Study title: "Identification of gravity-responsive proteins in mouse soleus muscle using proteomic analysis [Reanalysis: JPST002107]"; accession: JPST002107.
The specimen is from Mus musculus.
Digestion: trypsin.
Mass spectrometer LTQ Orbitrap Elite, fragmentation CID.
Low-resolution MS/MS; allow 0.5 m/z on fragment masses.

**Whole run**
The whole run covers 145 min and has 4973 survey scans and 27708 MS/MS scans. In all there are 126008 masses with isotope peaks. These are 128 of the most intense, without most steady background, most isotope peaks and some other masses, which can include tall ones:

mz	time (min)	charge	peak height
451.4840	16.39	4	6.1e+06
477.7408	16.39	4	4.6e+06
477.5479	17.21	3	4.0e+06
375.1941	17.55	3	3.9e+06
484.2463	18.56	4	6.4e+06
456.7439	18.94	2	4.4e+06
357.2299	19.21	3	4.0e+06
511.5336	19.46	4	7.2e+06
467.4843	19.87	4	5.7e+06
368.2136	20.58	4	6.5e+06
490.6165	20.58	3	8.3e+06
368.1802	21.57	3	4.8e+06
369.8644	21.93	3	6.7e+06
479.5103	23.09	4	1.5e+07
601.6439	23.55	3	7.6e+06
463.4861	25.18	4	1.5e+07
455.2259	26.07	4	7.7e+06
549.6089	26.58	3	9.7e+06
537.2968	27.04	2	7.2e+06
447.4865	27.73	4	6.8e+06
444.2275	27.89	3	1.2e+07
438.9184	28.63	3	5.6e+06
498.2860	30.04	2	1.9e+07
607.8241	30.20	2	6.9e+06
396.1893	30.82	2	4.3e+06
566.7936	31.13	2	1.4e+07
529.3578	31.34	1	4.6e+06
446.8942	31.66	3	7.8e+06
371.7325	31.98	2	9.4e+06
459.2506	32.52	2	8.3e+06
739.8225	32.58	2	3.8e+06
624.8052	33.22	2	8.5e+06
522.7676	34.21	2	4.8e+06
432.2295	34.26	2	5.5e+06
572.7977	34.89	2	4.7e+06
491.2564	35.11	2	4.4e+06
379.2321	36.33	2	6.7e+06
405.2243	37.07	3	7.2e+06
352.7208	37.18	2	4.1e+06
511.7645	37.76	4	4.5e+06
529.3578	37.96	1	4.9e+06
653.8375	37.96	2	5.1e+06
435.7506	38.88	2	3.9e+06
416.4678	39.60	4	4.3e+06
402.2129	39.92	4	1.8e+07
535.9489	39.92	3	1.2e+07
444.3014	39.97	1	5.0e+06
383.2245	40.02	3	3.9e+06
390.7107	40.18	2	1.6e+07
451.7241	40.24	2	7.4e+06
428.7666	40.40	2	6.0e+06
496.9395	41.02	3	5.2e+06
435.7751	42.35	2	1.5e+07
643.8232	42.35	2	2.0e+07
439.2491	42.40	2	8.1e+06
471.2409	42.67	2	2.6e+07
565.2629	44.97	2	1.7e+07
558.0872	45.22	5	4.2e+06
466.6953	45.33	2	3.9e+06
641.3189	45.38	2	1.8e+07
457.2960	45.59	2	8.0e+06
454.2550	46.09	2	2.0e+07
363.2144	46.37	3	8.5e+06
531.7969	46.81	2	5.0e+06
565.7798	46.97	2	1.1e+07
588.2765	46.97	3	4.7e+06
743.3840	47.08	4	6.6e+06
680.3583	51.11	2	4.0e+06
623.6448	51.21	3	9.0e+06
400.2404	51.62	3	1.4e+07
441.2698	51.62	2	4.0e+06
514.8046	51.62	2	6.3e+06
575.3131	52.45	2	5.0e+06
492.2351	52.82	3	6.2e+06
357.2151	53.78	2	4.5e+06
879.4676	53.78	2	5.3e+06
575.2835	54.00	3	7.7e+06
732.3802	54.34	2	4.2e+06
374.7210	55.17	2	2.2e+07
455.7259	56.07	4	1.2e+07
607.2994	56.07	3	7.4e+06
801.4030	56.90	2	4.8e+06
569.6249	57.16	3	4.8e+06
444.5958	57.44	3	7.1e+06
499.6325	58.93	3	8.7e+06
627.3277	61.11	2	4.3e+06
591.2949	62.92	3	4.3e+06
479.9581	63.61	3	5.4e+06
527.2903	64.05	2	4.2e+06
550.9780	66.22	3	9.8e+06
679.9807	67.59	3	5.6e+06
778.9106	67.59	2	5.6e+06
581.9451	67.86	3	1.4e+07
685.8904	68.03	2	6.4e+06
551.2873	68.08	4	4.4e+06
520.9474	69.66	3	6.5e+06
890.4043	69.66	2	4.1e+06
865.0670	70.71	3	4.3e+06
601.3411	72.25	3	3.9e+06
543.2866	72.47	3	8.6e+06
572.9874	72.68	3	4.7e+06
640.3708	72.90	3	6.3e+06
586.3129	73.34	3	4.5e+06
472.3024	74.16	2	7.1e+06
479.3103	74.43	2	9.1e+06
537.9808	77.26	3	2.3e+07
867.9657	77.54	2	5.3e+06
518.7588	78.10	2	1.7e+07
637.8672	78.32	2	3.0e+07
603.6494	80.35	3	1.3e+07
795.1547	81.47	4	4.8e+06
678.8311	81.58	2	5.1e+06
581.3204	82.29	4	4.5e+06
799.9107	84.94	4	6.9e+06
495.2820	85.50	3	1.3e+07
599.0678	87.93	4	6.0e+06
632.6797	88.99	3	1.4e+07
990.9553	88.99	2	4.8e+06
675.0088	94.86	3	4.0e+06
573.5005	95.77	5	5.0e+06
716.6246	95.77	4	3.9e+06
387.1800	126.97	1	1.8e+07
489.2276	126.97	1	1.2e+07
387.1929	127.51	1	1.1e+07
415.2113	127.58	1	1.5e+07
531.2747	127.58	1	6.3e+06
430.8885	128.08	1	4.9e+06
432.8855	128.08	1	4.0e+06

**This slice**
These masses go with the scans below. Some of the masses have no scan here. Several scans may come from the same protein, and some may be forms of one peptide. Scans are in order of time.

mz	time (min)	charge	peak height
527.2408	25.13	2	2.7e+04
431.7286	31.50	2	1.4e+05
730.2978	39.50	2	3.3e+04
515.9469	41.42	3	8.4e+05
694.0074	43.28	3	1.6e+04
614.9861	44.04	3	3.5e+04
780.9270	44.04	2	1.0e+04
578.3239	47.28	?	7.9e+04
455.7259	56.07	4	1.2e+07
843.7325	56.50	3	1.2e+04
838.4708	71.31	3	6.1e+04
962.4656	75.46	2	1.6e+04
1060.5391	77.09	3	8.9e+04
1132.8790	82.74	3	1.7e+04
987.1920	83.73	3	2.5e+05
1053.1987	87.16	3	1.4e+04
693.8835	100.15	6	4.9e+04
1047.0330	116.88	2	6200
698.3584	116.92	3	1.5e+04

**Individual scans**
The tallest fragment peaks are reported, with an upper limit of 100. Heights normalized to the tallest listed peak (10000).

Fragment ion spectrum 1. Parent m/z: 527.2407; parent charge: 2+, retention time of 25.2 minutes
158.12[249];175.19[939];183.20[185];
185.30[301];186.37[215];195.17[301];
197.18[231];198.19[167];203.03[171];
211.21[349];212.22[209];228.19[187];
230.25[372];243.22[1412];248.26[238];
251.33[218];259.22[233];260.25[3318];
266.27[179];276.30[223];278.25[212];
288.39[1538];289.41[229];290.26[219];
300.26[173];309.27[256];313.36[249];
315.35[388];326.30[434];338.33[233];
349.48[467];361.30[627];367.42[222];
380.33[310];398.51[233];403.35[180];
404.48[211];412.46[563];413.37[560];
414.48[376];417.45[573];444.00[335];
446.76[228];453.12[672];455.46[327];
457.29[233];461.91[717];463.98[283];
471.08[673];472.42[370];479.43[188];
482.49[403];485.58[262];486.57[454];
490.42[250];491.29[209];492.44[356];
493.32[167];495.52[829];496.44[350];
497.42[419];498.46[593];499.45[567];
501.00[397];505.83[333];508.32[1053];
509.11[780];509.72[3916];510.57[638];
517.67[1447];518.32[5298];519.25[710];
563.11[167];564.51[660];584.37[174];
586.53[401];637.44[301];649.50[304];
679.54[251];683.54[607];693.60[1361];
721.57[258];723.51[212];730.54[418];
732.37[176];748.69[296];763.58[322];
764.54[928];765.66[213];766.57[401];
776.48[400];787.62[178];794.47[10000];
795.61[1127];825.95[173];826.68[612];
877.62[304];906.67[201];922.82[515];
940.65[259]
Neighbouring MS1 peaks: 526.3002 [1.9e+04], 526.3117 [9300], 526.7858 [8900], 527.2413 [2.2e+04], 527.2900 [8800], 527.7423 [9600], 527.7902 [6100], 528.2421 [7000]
Best candidate: MQTEM[Oxidation]ELR (very high)
Protein: Histone-lysine N-methyltransferase Smyd1 (Smyd1, P97443)
Assigned peaks:
794.47: y6
518.32: parent-H2O++
260.25: b2
288.39: y2
243.22: b2-NH3
693.60: y5
795.61: y6 13C
175.19: y1
564.51: y4
361.30: b3
417.45: y3
766.57: b6
776.48: y6-H2O
472.42: b4-H2O
637.44: b5
490.42: b4

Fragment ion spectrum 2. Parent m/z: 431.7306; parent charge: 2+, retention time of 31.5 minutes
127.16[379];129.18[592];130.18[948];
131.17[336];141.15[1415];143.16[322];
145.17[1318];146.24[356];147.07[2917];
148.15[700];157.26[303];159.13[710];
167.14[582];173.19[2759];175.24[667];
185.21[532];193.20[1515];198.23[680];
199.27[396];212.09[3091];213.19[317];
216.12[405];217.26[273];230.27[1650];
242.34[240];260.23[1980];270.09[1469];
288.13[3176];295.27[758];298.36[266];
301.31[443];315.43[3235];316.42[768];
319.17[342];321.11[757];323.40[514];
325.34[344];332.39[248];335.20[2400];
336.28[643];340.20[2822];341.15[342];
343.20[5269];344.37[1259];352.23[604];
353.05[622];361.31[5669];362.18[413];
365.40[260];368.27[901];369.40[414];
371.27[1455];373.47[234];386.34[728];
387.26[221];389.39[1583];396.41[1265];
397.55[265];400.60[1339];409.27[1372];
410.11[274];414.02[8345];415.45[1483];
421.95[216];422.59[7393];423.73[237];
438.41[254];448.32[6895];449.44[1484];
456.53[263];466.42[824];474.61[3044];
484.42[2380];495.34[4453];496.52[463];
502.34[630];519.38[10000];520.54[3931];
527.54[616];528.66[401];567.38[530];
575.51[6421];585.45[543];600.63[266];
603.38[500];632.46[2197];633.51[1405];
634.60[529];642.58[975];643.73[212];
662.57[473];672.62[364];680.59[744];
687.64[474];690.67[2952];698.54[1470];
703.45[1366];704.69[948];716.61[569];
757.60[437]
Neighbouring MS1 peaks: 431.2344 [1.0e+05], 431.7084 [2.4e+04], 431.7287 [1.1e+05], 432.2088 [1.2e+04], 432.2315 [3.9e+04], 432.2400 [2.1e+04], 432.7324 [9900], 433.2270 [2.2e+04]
Best candidate: DLDASTLK (high)
Protein: E3 ubiquitin ligase TRIM40 (Trim40, Q3UWA4)
Assigned peaks:
519.38: y5
422.59: parent-H2O++
448.32: y4
361.31: y3
520.54: y5 13C
147.07: y1
260.23: y2
449.44: y4 13C
129.18: y1-H2O
603.38: b6
362.18: y3 13C

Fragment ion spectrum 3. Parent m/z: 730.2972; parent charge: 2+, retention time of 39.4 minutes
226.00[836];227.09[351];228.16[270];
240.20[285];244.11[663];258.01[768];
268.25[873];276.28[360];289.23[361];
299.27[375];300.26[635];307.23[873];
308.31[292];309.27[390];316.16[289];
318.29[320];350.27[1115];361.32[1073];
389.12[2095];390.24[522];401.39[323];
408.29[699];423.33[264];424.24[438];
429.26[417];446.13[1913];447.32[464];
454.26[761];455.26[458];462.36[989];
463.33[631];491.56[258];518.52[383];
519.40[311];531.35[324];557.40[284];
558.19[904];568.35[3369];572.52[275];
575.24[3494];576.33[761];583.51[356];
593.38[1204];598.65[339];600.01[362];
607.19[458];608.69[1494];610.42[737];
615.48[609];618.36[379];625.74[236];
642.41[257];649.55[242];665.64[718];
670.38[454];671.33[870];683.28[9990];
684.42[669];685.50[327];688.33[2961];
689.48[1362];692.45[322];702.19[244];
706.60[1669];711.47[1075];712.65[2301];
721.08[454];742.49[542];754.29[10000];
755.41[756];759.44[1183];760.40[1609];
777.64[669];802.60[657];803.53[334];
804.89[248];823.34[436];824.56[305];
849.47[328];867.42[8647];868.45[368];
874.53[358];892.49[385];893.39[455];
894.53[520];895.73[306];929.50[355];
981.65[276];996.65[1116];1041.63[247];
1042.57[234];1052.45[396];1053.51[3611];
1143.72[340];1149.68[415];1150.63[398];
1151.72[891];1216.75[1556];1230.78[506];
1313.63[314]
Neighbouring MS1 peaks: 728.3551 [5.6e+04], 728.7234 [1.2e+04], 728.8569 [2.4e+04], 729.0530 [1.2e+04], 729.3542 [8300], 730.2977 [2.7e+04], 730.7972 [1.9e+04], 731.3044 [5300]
Best candidate: ENYGELADC[Carbamidomethyl]C[Carbamidomethyl]TK (very high)
Protein: Albumin (Alb, P07724)
Assigned peaks:
754.29: y6
683.28: y5
867.42: y7
1053.51: y9
575.24: b5-H2O
568.35: y4
688.33: b6-H2O
389.12: b3-H2O
446.13: b4-H2O
706.60: b6
760.40: b7-NH3
1216.75: y10
593.38: b5
759.44: b7-H2O
996.65: y8
226.00: b2-H2O
755.41: y6 13C
408.29: y3
684.42: y5 13C
244.11: b2
1052.45: b9
892.49: b8
868.45: y7 13C
874.53: b8-H2O
849.47: y7-H2O

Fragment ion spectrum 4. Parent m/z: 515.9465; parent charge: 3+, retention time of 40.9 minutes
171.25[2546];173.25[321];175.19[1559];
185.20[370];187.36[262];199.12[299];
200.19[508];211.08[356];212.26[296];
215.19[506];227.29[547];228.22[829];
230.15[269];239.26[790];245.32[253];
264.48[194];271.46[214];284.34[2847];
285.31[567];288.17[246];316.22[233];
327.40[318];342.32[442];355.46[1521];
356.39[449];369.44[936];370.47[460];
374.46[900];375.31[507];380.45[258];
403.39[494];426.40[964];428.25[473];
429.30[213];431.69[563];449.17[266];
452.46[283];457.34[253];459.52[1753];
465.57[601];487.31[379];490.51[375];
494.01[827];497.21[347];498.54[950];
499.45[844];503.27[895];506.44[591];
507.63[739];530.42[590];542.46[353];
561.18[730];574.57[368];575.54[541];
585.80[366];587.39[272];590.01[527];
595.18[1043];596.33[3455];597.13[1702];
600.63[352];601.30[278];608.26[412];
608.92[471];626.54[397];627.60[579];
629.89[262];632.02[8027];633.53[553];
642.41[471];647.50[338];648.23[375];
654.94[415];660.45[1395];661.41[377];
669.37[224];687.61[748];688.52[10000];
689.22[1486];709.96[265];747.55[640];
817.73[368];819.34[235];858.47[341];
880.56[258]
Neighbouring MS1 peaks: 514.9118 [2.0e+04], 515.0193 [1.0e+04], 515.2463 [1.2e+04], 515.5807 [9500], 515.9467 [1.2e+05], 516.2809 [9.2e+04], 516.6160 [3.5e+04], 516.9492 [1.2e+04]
Best candidate: GILAADE[Carbamidomethyl]STGSIAKR (low) or GILAAD[Carbamidomethyl]ESTGSIAKR (very low)
Protein: Fructose-bisphosphate aldolase A (Aldoa, P05064), if the peptide is right
Assigned peaks, assuming the first:
688.52: y13++
632.02: y12++
596.33: y11++
284.34: b3
171.25: b2
459.52: y13+++
175.19: y1
355.46: b7-H2O++ or b4
426.40: b5
374.46: y3
503.27: y9++
574.57: y5

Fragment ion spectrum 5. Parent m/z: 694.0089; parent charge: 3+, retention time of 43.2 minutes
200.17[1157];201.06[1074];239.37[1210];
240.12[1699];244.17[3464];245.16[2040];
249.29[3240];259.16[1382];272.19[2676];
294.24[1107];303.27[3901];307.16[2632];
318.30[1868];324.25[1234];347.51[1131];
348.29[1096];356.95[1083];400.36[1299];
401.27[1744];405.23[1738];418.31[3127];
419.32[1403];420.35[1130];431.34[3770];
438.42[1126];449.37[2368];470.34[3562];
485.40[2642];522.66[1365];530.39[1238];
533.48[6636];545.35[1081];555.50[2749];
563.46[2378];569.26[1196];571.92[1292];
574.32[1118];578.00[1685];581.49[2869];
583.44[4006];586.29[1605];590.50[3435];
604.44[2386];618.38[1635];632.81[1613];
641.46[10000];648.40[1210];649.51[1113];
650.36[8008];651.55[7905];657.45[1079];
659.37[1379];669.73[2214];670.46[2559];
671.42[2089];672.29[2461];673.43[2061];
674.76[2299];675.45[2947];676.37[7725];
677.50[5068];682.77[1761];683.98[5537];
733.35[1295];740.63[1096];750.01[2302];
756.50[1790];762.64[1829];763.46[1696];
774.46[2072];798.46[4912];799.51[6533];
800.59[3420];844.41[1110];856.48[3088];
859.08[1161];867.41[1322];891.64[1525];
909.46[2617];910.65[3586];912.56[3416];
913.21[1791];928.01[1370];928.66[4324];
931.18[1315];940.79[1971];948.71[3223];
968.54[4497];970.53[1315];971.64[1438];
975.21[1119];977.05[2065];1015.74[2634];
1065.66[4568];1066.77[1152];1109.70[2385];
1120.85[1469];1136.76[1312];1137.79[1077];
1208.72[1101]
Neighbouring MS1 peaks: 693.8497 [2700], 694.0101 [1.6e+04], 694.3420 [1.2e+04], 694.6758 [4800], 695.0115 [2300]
Best candidate: [Carbamidomethyl]-KALDSTTVAAHESEIYC[Carbamidomethyl]K (very low) or K[Carbamidomethyl]ALDSTTVAAHESEIYC[Carbamidomethyl]K (very low) or KALD[Carbamidomethyl]STTVAAHESEIYC[Carbamidomethyl]K (very low)
Protein: Cysteine and glycine-rich protein 3 (Csrp3, P50462), if the peptide is right
Assigned peaks, assuming the first:
641.46: b12++
533.48: y8++
799.51: y6
798.46: y14++
1065.66: y8
928.66: y7
583.44: y4
470.34: y3
800.59: y6 13C
912.56: y16++
485.40: b4
1015.74: b10
307.16: y2
604.44: y10++
774.46: b7
756.50: b7-H2O
1066.77: y8 13C
740.63: b14-H2O++
356.95: y5++

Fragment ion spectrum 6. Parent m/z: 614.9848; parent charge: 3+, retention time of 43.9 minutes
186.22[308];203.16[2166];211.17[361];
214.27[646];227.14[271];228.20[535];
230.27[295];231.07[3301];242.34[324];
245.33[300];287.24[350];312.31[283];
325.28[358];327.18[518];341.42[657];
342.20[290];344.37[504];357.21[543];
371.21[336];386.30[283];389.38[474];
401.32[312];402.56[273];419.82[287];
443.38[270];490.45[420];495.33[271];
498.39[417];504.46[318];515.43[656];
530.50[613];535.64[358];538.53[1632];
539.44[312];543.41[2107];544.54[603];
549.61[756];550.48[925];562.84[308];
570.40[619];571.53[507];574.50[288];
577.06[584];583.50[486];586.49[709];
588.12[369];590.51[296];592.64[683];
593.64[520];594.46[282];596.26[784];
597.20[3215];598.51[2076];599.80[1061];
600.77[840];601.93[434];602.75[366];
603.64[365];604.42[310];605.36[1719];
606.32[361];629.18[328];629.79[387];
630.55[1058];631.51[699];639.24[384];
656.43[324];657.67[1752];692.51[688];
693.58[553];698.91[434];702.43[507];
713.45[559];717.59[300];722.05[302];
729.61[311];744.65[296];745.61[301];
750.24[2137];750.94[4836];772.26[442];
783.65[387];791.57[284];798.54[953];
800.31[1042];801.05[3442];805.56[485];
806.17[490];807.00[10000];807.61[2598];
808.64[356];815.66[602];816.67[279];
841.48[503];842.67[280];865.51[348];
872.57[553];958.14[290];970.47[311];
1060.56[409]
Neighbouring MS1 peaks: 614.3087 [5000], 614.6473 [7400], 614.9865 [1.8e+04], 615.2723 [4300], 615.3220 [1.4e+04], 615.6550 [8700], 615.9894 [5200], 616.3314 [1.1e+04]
Best candidate: VMLGETNPADSK[Carbamidomethyl]PGTIR (moderate)
Protein: Nucleoside diphosphate kinase B (Nme2, Q01768) (or a close relative), if the peptide is right
Assigned peaks:
807.00: y15++
231.07: b2
203.16: a2
750.24: y14++
543.41: y5
657.67: y12++
538.53: y15+++
798.54: y7-NH3 or y15-NH3++
544.54: y5 13C
815.66: y7
344.37: b3
389.38: y3
401.32: b4
816.67: y7 13C

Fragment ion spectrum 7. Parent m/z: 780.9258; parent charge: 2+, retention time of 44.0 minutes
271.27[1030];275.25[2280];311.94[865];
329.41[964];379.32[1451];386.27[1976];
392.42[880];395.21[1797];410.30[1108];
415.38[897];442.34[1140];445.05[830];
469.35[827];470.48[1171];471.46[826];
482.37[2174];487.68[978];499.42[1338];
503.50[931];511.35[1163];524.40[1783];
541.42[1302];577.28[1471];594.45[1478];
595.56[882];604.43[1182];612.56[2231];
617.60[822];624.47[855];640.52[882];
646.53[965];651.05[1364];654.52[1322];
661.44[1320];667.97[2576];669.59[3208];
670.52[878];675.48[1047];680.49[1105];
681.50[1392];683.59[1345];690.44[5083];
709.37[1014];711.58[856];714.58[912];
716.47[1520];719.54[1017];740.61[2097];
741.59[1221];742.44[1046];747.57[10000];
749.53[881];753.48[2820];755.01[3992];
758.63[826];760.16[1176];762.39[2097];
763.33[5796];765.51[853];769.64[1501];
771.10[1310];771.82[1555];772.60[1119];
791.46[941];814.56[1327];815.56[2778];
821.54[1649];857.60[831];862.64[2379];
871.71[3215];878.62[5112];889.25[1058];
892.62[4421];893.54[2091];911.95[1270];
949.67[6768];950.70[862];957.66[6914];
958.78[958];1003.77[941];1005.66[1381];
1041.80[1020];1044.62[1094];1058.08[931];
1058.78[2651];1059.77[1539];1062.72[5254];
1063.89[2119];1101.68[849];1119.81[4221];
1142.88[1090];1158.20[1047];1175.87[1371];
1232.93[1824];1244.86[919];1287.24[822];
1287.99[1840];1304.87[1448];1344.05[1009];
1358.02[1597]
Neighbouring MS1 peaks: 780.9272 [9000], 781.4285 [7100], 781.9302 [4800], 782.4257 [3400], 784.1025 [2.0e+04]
Best candidate: no peptide assigned

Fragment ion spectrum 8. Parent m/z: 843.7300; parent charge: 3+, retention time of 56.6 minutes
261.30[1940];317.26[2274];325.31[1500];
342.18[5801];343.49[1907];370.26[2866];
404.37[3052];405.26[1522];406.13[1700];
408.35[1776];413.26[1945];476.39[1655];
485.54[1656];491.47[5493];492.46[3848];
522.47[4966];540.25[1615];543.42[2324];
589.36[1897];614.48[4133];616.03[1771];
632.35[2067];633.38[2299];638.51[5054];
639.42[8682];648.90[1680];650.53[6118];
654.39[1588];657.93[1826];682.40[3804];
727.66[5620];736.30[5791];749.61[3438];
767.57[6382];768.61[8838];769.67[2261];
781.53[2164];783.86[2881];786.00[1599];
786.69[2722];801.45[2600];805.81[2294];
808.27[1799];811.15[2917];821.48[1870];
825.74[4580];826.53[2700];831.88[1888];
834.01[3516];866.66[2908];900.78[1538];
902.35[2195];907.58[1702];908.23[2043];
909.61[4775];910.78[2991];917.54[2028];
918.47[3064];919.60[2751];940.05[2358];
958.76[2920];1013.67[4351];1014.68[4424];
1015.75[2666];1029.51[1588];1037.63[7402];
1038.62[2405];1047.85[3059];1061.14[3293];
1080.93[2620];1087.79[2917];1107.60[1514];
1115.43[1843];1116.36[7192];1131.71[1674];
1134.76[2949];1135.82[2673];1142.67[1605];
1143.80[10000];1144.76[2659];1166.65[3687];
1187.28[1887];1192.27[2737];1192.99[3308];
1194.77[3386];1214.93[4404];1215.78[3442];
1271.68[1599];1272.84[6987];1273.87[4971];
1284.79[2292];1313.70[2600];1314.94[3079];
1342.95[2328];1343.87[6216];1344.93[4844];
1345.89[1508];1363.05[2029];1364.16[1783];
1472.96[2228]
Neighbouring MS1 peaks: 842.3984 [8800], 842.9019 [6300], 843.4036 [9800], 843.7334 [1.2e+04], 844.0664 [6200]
Best candidate: LGKADETKDEQFEQC[Carbamidomethyl]VQNFNK picked at isotope +1 (high)
Protein: Myc box-dependent-interacting protein 1 (Bin1, O08539)
Assigned peaks:
639.42: y15+++
1037.63: y8
650.53: y5
522.47: y4
909.61: y7
614.48: b6
1166.65: y9
749.61: y6
1061.14: b18++
910.78: y7 13C
1134.76: b19++
1087.79: b10
1313.70: y10
1038.62: y8 13C
940.05: b16++
261.30: y2
408.35: y3
907.58: y14++
485.54: b5
786.00: y12++

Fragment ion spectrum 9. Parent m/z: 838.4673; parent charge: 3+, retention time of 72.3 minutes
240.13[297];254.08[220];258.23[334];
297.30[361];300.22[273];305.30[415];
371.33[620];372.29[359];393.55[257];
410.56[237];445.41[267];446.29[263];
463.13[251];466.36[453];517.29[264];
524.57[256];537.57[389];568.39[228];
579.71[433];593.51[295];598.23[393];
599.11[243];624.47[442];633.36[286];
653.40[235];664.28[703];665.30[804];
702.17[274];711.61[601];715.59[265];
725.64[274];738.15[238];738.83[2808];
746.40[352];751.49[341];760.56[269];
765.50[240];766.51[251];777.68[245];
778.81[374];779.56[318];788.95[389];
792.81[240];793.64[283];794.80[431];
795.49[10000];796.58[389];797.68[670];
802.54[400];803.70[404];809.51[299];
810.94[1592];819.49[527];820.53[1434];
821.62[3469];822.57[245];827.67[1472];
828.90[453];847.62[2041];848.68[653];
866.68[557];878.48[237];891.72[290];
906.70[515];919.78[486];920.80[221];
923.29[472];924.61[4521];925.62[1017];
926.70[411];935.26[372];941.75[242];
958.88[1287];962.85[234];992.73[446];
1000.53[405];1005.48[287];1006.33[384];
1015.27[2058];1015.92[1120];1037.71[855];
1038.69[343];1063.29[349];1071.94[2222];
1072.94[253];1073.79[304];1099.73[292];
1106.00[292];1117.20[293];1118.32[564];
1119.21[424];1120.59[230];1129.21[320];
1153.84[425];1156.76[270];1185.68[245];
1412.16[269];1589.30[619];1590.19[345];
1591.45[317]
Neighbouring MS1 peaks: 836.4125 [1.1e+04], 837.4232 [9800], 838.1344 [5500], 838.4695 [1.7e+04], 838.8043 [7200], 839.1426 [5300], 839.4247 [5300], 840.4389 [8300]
Best candidate: GTVIIIAN[Deamidated]HGDRIDIPPGAVLENK (low) or GTVIIIANHGDRIDIPPGAVLENK picked at isotope +1 (very low) or GTVIIIANHGDR[Deamidated]IDIPPGAVLENK (very low)
Protein: UTP--glucose-1-phosphate uridylyltransferase (Ugp2, Q91ZJ5), if the peptide is right
Assigned peaks, assuming the first:
795.49: b15++
924.61: y9
738.83: b14++
1071.94: y20++
1015.27: y19++
827.67: y8
958.88: y18++
925.62: y9 13C
1037.71: y10
665.30: b20-H2O+++
797.68: y15++
371.33: b4
711.61: y13++
466.36: b5-H2O
1038.69: y10 13C
258.23: b3
809.51: y8-H2O
765.50: b8-H2O

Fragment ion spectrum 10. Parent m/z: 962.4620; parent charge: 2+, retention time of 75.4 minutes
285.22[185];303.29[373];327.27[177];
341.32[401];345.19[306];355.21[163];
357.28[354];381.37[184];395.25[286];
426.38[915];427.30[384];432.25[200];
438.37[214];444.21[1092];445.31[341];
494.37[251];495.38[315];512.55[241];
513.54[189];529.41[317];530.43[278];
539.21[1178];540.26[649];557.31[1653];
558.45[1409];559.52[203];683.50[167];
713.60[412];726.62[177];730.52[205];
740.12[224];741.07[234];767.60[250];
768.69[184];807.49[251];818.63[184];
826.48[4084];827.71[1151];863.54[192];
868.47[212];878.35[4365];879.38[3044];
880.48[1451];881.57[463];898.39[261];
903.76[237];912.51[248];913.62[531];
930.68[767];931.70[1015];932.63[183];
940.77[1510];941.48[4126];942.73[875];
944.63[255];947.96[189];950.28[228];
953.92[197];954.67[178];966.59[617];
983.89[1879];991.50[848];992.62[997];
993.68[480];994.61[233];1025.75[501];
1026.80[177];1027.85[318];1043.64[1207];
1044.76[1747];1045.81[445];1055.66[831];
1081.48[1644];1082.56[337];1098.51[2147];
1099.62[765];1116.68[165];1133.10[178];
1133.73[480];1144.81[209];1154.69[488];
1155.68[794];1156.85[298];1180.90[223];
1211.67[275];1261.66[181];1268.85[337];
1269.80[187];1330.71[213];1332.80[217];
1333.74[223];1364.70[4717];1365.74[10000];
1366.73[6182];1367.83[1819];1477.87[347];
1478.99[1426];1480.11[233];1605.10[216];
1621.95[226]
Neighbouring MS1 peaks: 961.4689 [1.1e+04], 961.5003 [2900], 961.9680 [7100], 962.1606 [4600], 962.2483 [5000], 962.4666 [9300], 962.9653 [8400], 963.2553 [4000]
Best candidate: [Carbamyl]-AYTGREFDDLPLAEQR (very low)
Protein: Sarcoplasmic/endoplasmic reticulum calcium ATPase 1 (Atp2a1, Q8R429), if the peptide is right
Assigned peaks:
941.48: y8
826.48: y7
1098.51: b9
1081.48: b9-NH3
1099.62: b9 13C
713.60: y6
303.29: y2
1082.56: b9-NH3 13C
1211.67: b10
1621.95: b14
1333.74: y11 13C
1332.80: y11
868.47: b7
432.25: y3

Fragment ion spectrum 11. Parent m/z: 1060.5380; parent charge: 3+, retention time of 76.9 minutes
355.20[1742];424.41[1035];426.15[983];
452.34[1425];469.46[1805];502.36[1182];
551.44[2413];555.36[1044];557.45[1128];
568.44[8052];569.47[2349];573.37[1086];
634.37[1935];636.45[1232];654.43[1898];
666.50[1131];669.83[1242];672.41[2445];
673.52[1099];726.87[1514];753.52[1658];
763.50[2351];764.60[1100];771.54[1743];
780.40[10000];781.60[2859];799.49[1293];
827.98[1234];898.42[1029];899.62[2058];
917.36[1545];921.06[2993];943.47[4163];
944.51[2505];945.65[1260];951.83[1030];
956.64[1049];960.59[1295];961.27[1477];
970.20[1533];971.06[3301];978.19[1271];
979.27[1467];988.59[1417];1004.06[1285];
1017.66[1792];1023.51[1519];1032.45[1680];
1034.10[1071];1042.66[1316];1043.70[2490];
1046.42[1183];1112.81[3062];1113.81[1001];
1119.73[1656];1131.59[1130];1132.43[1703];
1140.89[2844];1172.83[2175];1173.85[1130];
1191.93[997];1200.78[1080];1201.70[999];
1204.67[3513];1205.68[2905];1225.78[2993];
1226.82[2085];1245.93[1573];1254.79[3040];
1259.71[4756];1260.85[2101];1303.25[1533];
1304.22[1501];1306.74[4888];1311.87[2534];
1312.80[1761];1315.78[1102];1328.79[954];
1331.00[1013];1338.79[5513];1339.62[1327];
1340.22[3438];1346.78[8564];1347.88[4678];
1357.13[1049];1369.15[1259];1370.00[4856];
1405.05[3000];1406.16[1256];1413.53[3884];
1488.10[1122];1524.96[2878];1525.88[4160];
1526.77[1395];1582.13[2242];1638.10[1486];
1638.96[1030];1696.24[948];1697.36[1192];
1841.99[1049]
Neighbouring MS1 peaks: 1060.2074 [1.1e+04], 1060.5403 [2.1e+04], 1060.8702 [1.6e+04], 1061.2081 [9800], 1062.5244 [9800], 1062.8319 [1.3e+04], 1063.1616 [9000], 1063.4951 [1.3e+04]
Best candidate: LGVTADDVKNVIIWGNHSSTQYPDVNHAK picked at isotope +1 (moderate)
Protein: Malate dehydrogenase, cytoplasmic (Mdh1, P14152), if the peptide is right
Assigned peaks:
780.40: y7
1346.78: y12
568.44: y5
1338.79: b13
1259.71: y11
1347.88: y12 13C
943.47: y8
1204.67: y21++
1112.81: b11
1405.05: y25++
921.06: y16++
1225.78: b12
1524.96: b14
1140.89: y20++
1311.87: y23++
944.51: y8 13C
672.41: b7
569.47: y5 13C
1260.85: y11 13C
1226.82: b12 13C
899.62: b9
654.43: b7-H2O
469.46: y4
771.54: b8
355.20: y3
753.52: b8-H2O
917.36: b17++
452.34: y4-NH3
1339.62: b13 13C
960.59: b18++
799.49: y14++
827.98: y15++
557.45: b6
673.52: b7 13C
1034.10: y18++
1113.81: b11 13C

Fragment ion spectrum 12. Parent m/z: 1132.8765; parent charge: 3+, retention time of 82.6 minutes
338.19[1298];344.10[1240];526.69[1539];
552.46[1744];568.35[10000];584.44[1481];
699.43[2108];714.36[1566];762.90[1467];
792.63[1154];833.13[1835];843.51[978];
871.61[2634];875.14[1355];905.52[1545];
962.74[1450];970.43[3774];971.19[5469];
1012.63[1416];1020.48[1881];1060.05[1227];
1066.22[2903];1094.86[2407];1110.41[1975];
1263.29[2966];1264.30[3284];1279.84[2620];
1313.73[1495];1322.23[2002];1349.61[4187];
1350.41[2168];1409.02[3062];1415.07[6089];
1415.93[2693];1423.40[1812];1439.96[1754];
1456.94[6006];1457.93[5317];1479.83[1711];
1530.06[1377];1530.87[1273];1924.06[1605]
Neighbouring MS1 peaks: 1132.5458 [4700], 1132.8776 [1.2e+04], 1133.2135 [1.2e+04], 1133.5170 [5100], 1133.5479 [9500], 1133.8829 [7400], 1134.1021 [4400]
Best candidate: SLHTLFGDKLC[Carbamidomethyl]AIPNLREN[Deamidated]YGELADC[Carbamidomethyl]C[Carbamidomethyl]TK (low) or SLHTLFGDKLC[Carbamidomethyl]AIPN[Deamidated]LRENYGELADC[Carbamidomethyl]C[Carbamidomethyl]TK (very low)
Protein: Albumin (Alb, P07724), if the peptide is right
Assigned peaks, assuming the first:
568.35: y4
1415.07: b25++
1456.94: b13
971.19: y16++
1457.93: b13 13C
1349.61: y23++
871.61: b8
1094.86: b10-H2O
699.43: b6
1322.23: b23++
1423.40: y24++
1439.96: b13-NH3
552.46: b5
1479.83: y25++
338.19: b3

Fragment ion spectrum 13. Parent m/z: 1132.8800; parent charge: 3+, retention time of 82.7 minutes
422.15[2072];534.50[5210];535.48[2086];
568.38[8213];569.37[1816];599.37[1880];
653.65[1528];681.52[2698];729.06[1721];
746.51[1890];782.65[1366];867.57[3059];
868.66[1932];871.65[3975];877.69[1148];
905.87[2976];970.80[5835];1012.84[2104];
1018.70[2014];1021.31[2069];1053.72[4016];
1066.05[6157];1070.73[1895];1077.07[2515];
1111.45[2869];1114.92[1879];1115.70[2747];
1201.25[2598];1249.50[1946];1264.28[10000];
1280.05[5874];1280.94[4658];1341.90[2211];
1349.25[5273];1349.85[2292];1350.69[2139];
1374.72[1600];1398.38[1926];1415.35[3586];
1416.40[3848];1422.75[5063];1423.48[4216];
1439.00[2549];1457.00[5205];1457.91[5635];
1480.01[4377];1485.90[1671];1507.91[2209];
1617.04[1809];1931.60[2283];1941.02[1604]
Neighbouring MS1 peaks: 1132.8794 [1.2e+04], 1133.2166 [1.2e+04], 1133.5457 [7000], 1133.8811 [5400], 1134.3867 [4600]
Best candidate: SLHTLFGDKLC[Carbamidomethyl]AIPNLRENYGELADC[Carbamidomethyl]C[Carbamidomethyl]TK picked at isotope +1 (moderate) or SLHTLFGDKLC[Carbamidomethyl]AIPNLREN[Deamidated]YGELADC[Carbamidomethyl]C[Carbamidomethyl]TK (very low) or SLHTLFGDKLC[Carbamidomethyl]AIPN[Deamidated]LRENYGELADC[Carbamidomethyl]C[Carbamidomethyl]TK (very low)
Protein: Albumin (Alb, P07724)
Assigned peaks, assuming the first:
568.38: y4
1066.05: y27+++
970.80: y16++
1457.91: b13 13C
1349.25: y23++
534.50: b5-H2O
1457.00: b13
1422.75: y24++
1053.72: y9
871.65: b8
867.57: y7
681.52: b6-H2O
1439.00: b13-H2O
535.48: b5-H2O 13C
868.66: y7 13C
569.37: y4 13C
729.06: b13++
1485.90: b26-H2O++

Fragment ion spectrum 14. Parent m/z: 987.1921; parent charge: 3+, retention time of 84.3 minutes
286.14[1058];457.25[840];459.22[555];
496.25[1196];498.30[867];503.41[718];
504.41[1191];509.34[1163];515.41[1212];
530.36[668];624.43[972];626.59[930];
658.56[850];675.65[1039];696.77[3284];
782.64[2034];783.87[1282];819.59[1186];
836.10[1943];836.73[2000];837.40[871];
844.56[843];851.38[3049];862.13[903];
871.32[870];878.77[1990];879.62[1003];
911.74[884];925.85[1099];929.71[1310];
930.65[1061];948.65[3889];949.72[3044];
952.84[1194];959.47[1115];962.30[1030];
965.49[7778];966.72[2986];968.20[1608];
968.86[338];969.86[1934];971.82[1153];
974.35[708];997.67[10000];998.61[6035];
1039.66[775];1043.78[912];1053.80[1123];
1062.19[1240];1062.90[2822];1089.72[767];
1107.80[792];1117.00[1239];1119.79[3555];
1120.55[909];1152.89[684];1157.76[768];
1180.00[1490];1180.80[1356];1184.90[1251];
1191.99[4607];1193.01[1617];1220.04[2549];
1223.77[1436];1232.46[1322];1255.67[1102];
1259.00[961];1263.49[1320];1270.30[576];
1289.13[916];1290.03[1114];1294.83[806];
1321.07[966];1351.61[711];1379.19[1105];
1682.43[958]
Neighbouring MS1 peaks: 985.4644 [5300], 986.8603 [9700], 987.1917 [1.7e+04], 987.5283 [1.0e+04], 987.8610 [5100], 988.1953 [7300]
Best candidate: SLFSSAENEPPVPLVGNWRPPQ[Deamidated]PVKGR (very low) or SLFSSAEN[Deamidated]EPPVPLVGNWRPPQPVKGR (very low) or SLFSSAENEPPVPLVGN[Deamidated]WRPPQPVKGR (very low)
Protein: Carbonic anhydrase 3 (Ca3, P16015)
Assigned peaks, assuming the first:
997.67: y18++
965.49: b9
948.65: b9-NH3
1119.79: y20++
851.38: y15++
1062.90: y19++
1220.04: y22++
782.64: y7
836.73: b8 or y23-H2O+++
1263.49: y23++
504.41: b5-H2O
819.59: b8-NH3
498.30: y13+++
1089.72: b20++
530.36: y14-NH3+++
459.22: y4

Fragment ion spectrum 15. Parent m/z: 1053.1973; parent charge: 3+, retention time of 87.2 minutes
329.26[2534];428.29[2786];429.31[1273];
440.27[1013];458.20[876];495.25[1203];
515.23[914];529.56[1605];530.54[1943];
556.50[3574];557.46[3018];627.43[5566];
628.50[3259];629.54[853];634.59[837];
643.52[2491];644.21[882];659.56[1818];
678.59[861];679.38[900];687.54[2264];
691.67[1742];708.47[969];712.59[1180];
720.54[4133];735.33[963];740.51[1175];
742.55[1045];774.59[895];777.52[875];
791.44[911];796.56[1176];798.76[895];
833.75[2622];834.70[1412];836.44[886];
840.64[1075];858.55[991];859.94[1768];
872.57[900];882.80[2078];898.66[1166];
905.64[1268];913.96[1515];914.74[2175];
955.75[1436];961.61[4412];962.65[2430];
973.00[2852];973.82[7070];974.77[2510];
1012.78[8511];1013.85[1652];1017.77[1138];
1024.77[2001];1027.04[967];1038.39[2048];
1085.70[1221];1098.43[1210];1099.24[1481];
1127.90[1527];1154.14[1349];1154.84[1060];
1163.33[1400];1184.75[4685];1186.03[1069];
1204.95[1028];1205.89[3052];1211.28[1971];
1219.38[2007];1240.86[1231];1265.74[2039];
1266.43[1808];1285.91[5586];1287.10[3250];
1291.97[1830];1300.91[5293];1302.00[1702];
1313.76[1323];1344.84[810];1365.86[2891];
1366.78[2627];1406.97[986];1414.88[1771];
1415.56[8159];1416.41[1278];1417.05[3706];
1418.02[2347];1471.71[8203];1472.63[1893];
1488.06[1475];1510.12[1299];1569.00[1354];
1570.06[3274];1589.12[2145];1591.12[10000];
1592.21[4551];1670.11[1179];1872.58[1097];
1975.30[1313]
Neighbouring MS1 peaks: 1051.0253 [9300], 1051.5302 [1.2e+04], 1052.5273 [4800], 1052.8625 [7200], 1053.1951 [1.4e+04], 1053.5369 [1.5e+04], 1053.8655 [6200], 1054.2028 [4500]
Best candidate: SKIVEYLQSYDEITAMTGDGVNDAPALKK picked at isotope +1 (low) or SKIVEYLQ[Deamidated]SYDEITAMTGDGVNDAPALKK (very low)
Protein: Sarcoplasmic/endoplasmic reticulum calcium ATPase 1 (Atp2a1, Q8R429), if the peptide is right
Assigned peaks, assuming the first:
1012.78: y10
1471.71: y27++
973.82: y19++
1285.91: y13
627.43: y6
1300.91: y24++
1184.75: y12
961.61: b8
720.54: b6
1417.05: y14
556.50: y5
1287.10: y13 13C
428.29: b4
833.75: b7
329.26: b3
643.52: y13++ or y19-H2O+++
962.65: b8 13C
1418.02: y14 13C
1589.12: y16
1265.74: b23++
1219.38: y23++
530.54: y16+++
1414.88: y26++
1013.85: y10 13C
1127.90: y11
1488.06: y15
955.75: y9
834.70: b7 13C
1569.00: b13
1670.11: b14
742.55: y7

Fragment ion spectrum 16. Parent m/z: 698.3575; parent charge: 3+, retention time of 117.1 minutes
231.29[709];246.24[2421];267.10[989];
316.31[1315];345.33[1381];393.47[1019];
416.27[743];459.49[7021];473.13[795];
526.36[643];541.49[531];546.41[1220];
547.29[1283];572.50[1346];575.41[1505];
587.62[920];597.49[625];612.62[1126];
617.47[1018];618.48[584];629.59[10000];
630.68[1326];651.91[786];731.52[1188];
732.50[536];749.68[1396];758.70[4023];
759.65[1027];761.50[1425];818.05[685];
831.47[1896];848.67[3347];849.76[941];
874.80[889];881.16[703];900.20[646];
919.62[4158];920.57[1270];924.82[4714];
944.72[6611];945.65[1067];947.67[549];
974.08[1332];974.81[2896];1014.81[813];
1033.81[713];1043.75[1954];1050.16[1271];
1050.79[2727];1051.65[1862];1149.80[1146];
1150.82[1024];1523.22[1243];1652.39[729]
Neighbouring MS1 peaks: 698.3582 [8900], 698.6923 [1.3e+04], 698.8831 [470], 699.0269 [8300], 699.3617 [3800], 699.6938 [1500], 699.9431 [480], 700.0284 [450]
Best candidate: YMNSGPVVAMVWEGLNVVK (very high)
Protein: Nucleoside diphosphate kinase B (Nme2, Q01768)
Assigned peaks:
629.59: y6
459.49: y4
944.72: y8
924.82: b17++
919.62: b9
758.70: y7
848.67: b8
1050.79: b10
246.24: y2
1043.75: y9
831.47: b8-NH3
1051.65: b10 13C
575.41: b11++
761.50: b14++
749.68: b7
345.33: y3
572.50: y5
974.08: b18++
630.68: y6 13C
920.57: b9 13C
731.52: b7-H2O
1149.80: b11
612.62: y6-NH3
945.65: y8 13C
759.65: y7 13C
1150.82: b11 13C
849.76: b8 13C
473.13: y8++
818.05: b15++
900.20: y17++

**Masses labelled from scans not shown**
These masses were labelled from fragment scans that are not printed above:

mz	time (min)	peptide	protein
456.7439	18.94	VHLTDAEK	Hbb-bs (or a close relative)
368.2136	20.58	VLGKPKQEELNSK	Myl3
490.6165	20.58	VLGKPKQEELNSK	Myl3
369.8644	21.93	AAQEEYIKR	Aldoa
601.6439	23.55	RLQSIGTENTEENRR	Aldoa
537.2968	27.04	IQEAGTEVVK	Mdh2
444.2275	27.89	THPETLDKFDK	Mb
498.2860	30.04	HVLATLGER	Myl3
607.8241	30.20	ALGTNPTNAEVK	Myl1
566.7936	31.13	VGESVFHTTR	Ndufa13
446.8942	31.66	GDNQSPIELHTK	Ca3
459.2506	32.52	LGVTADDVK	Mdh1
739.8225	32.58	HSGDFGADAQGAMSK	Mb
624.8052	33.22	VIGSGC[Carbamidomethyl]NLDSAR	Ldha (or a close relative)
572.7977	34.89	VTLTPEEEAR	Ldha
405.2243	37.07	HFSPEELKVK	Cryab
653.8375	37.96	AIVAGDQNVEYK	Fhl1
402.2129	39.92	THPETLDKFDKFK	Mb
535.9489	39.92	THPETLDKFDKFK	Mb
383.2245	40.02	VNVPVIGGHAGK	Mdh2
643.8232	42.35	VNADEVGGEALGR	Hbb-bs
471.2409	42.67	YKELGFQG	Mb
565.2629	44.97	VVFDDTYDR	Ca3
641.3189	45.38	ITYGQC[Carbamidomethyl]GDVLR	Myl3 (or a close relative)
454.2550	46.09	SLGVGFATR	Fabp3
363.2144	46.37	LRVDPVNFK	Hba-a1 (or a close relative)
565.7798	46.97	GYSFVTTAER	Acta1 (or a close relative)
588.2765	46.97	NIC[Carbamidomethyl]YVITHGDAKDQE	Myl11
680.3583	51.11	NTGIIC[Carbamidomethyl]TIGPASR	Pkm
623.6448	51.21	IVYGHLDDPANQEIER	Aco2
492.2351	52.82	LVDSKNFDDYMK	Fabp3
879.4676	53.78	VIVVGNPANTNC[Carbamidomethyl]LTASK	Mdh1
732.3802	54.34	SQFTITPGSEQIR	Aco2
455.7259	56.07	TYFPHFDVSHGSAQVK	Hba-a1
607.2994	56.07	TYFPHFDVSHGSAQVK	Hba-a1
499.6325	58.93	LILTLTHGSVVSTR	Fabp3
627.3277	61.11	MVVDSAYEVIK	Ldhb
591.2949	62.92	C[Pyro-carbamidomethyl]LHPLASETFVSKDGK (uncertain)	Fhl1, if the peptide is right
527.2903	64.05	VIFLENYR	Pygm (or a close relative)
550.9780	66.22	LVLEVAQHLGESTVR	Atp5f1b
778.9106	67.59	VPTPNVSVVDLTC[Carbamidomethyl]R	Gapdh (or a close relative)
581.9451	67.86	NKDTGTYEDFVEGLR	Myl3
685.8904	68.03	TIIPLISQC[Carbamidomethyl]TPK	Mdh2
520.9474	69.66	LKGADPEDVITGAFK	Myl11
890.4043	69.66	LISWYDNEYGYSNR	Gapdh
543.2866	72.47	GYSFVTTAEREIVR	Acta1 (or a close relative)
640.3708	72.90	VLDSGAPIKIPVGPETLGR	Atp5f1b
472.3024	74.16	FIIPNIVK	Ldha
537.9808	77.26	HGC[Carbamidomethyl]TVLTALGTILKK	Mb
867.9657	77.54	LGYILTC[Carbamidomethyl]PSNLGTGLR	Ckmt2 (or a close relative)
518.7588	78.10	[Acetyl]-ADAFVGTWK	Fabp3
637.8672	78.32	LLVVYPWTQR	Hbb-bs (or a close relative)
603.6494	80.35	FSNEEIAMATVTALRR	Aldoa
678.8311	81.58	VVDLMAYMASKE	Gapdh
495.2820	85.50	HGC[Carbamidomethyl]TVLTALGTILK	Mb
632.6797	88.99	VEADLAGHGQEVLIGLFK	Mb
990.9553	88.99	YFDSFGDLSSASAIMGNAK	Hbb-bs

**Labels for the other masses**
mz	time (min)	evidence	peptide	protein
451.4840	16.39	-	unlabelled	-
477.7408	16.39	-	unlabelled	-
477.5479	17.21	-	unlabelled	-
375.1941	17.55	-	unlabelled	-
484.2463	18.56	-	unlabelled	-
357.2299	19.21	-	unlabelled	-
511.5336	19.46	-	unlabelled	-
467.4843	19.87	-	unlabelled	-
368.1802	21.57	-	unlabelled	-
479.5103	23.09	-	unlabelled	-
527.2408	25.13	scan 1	MQTEM[Oxidation]ELR	Smyd1
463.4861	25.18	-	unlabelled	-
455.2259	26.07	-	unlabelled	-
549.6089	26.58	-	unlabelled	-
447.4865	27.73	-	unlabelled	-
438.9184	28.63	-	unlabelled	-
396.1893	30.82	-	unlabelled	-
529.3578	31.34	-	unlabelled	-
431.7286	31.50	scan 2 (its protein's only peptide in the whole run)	DLDASTLK	Trim40 (rests on one peptide)
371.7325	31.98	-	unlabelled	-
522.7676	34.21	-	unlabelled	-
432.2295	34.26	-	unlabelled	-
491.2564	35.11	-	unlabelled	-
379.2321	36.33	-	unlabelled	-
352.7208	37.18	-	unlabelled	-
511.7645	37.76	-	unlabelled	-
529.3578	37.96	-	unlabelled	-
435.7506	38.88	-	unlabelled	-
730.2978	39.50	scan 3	ENYGELADC[Carbamidomethyl]C[Carbamidomethyl]TK	Alb
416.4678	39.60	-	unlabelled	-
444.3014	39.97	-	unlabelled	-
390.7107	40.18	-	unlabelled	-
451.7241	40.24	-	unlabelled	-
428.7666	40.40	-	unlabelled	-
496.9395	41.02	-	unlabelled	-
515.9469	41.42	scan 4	GILAADE[Carbamidomethyl]STGSIAKR (uncertain)	Aldoa, if the peptide is right
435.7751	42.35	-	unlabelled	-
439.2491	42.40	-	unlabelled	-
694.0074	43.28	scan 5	[Carbamidomethyl]-KALDSTTVAAHESEIYC[Carbamidomethyl]K (only a guess)	Csrp3, if the peptide is right
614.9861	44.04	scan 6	VMLGETNPADSK[Carbamidomethyl]PGTIR (uncertain)	Nme2 (or a close relative), if the peptide is right
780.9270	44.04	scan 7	unlabelled	-
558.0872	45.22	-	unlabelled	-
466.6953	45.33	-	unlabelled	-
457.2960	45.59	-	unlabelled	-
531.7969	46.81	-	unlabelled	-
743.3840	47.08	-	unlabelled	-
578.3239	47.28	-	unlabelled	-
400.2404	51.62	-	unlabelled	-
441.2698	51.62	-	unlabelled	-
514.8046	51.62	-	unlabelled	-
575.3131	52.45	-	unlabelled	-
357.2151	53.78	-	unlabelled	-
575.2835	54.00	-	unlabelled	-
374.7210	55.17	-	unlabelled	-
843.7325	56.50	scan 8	LGKADETKDEQFEQC[Carbamidomethyl]VQNFNK picked at isotope +1	Bin1
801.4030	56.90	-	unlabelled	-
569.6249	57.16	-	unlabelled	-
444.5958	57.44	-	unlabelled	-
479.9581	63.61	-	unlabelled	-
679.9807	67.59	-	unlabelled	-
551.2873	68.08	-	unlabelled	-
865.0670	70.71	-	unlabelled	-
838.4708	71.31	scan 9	GTVIIIAN[Deamidated]HGDRIDIPPGAVLENK (only a guess)	Ugp2, if the peptide is right
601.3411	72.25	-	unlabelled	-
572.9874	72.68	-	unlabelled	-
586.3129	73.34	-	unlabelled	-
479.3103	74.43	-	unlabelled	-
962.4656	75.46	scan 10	[Carbamyl]-AYTGREFDDLPLAEQR (only a guess)	Atp2a1, if the peptide is right
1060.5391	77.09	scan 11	LGVTADDVKNVIIWGNHSSTQYPDVNHAK picked at isotope +1 (uncertain)	Mdh1, if the peptide is right
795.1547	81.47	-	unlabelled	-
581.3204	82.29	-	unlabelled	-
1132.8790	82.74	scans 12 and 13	SLHTLFGDKLC[Carbamidomethyl]AIPNLRENYGELADC[Carbamidomethyl]C[Carbamidomethyl]TK picked at isotope +1 (modification uncertain)	Alb
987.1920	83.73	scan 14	SLFSSAENEPPVPLVGNWRPPQ[Deamidated]PVKGR (site uncertain)	Ca3
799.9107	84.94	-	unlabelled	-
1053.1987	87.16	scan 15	SKIVEYLQSYDEITAMTGDGVNDAPALKK picked at isotope +1 (only a guess)	Atp2a1, if the peptide is right
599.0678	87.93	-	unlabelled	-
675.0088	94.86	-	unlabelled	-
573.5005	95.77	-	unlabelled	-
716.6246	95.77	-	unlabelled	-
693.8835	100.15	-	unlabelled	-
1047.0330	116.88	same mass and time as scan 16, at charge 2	YMNSGPVVAMVWEGLNVVK	Nme2
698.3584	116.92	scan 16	YMNSGPVVAMVWEGLNVVK	Nme2
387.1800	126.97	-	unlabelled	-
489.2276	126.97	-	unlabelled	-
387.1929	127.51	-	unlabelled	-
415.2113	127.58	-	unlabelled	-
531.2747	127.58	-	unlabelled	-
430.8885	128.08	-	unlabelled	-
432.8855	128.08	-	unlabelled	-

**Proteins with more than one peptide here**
- Scans 3 and 13: 2 peptides of Albumin (Alb, P07724). These scans cover residues 89-117 of its 608 residues. Scan 12 may belong here too.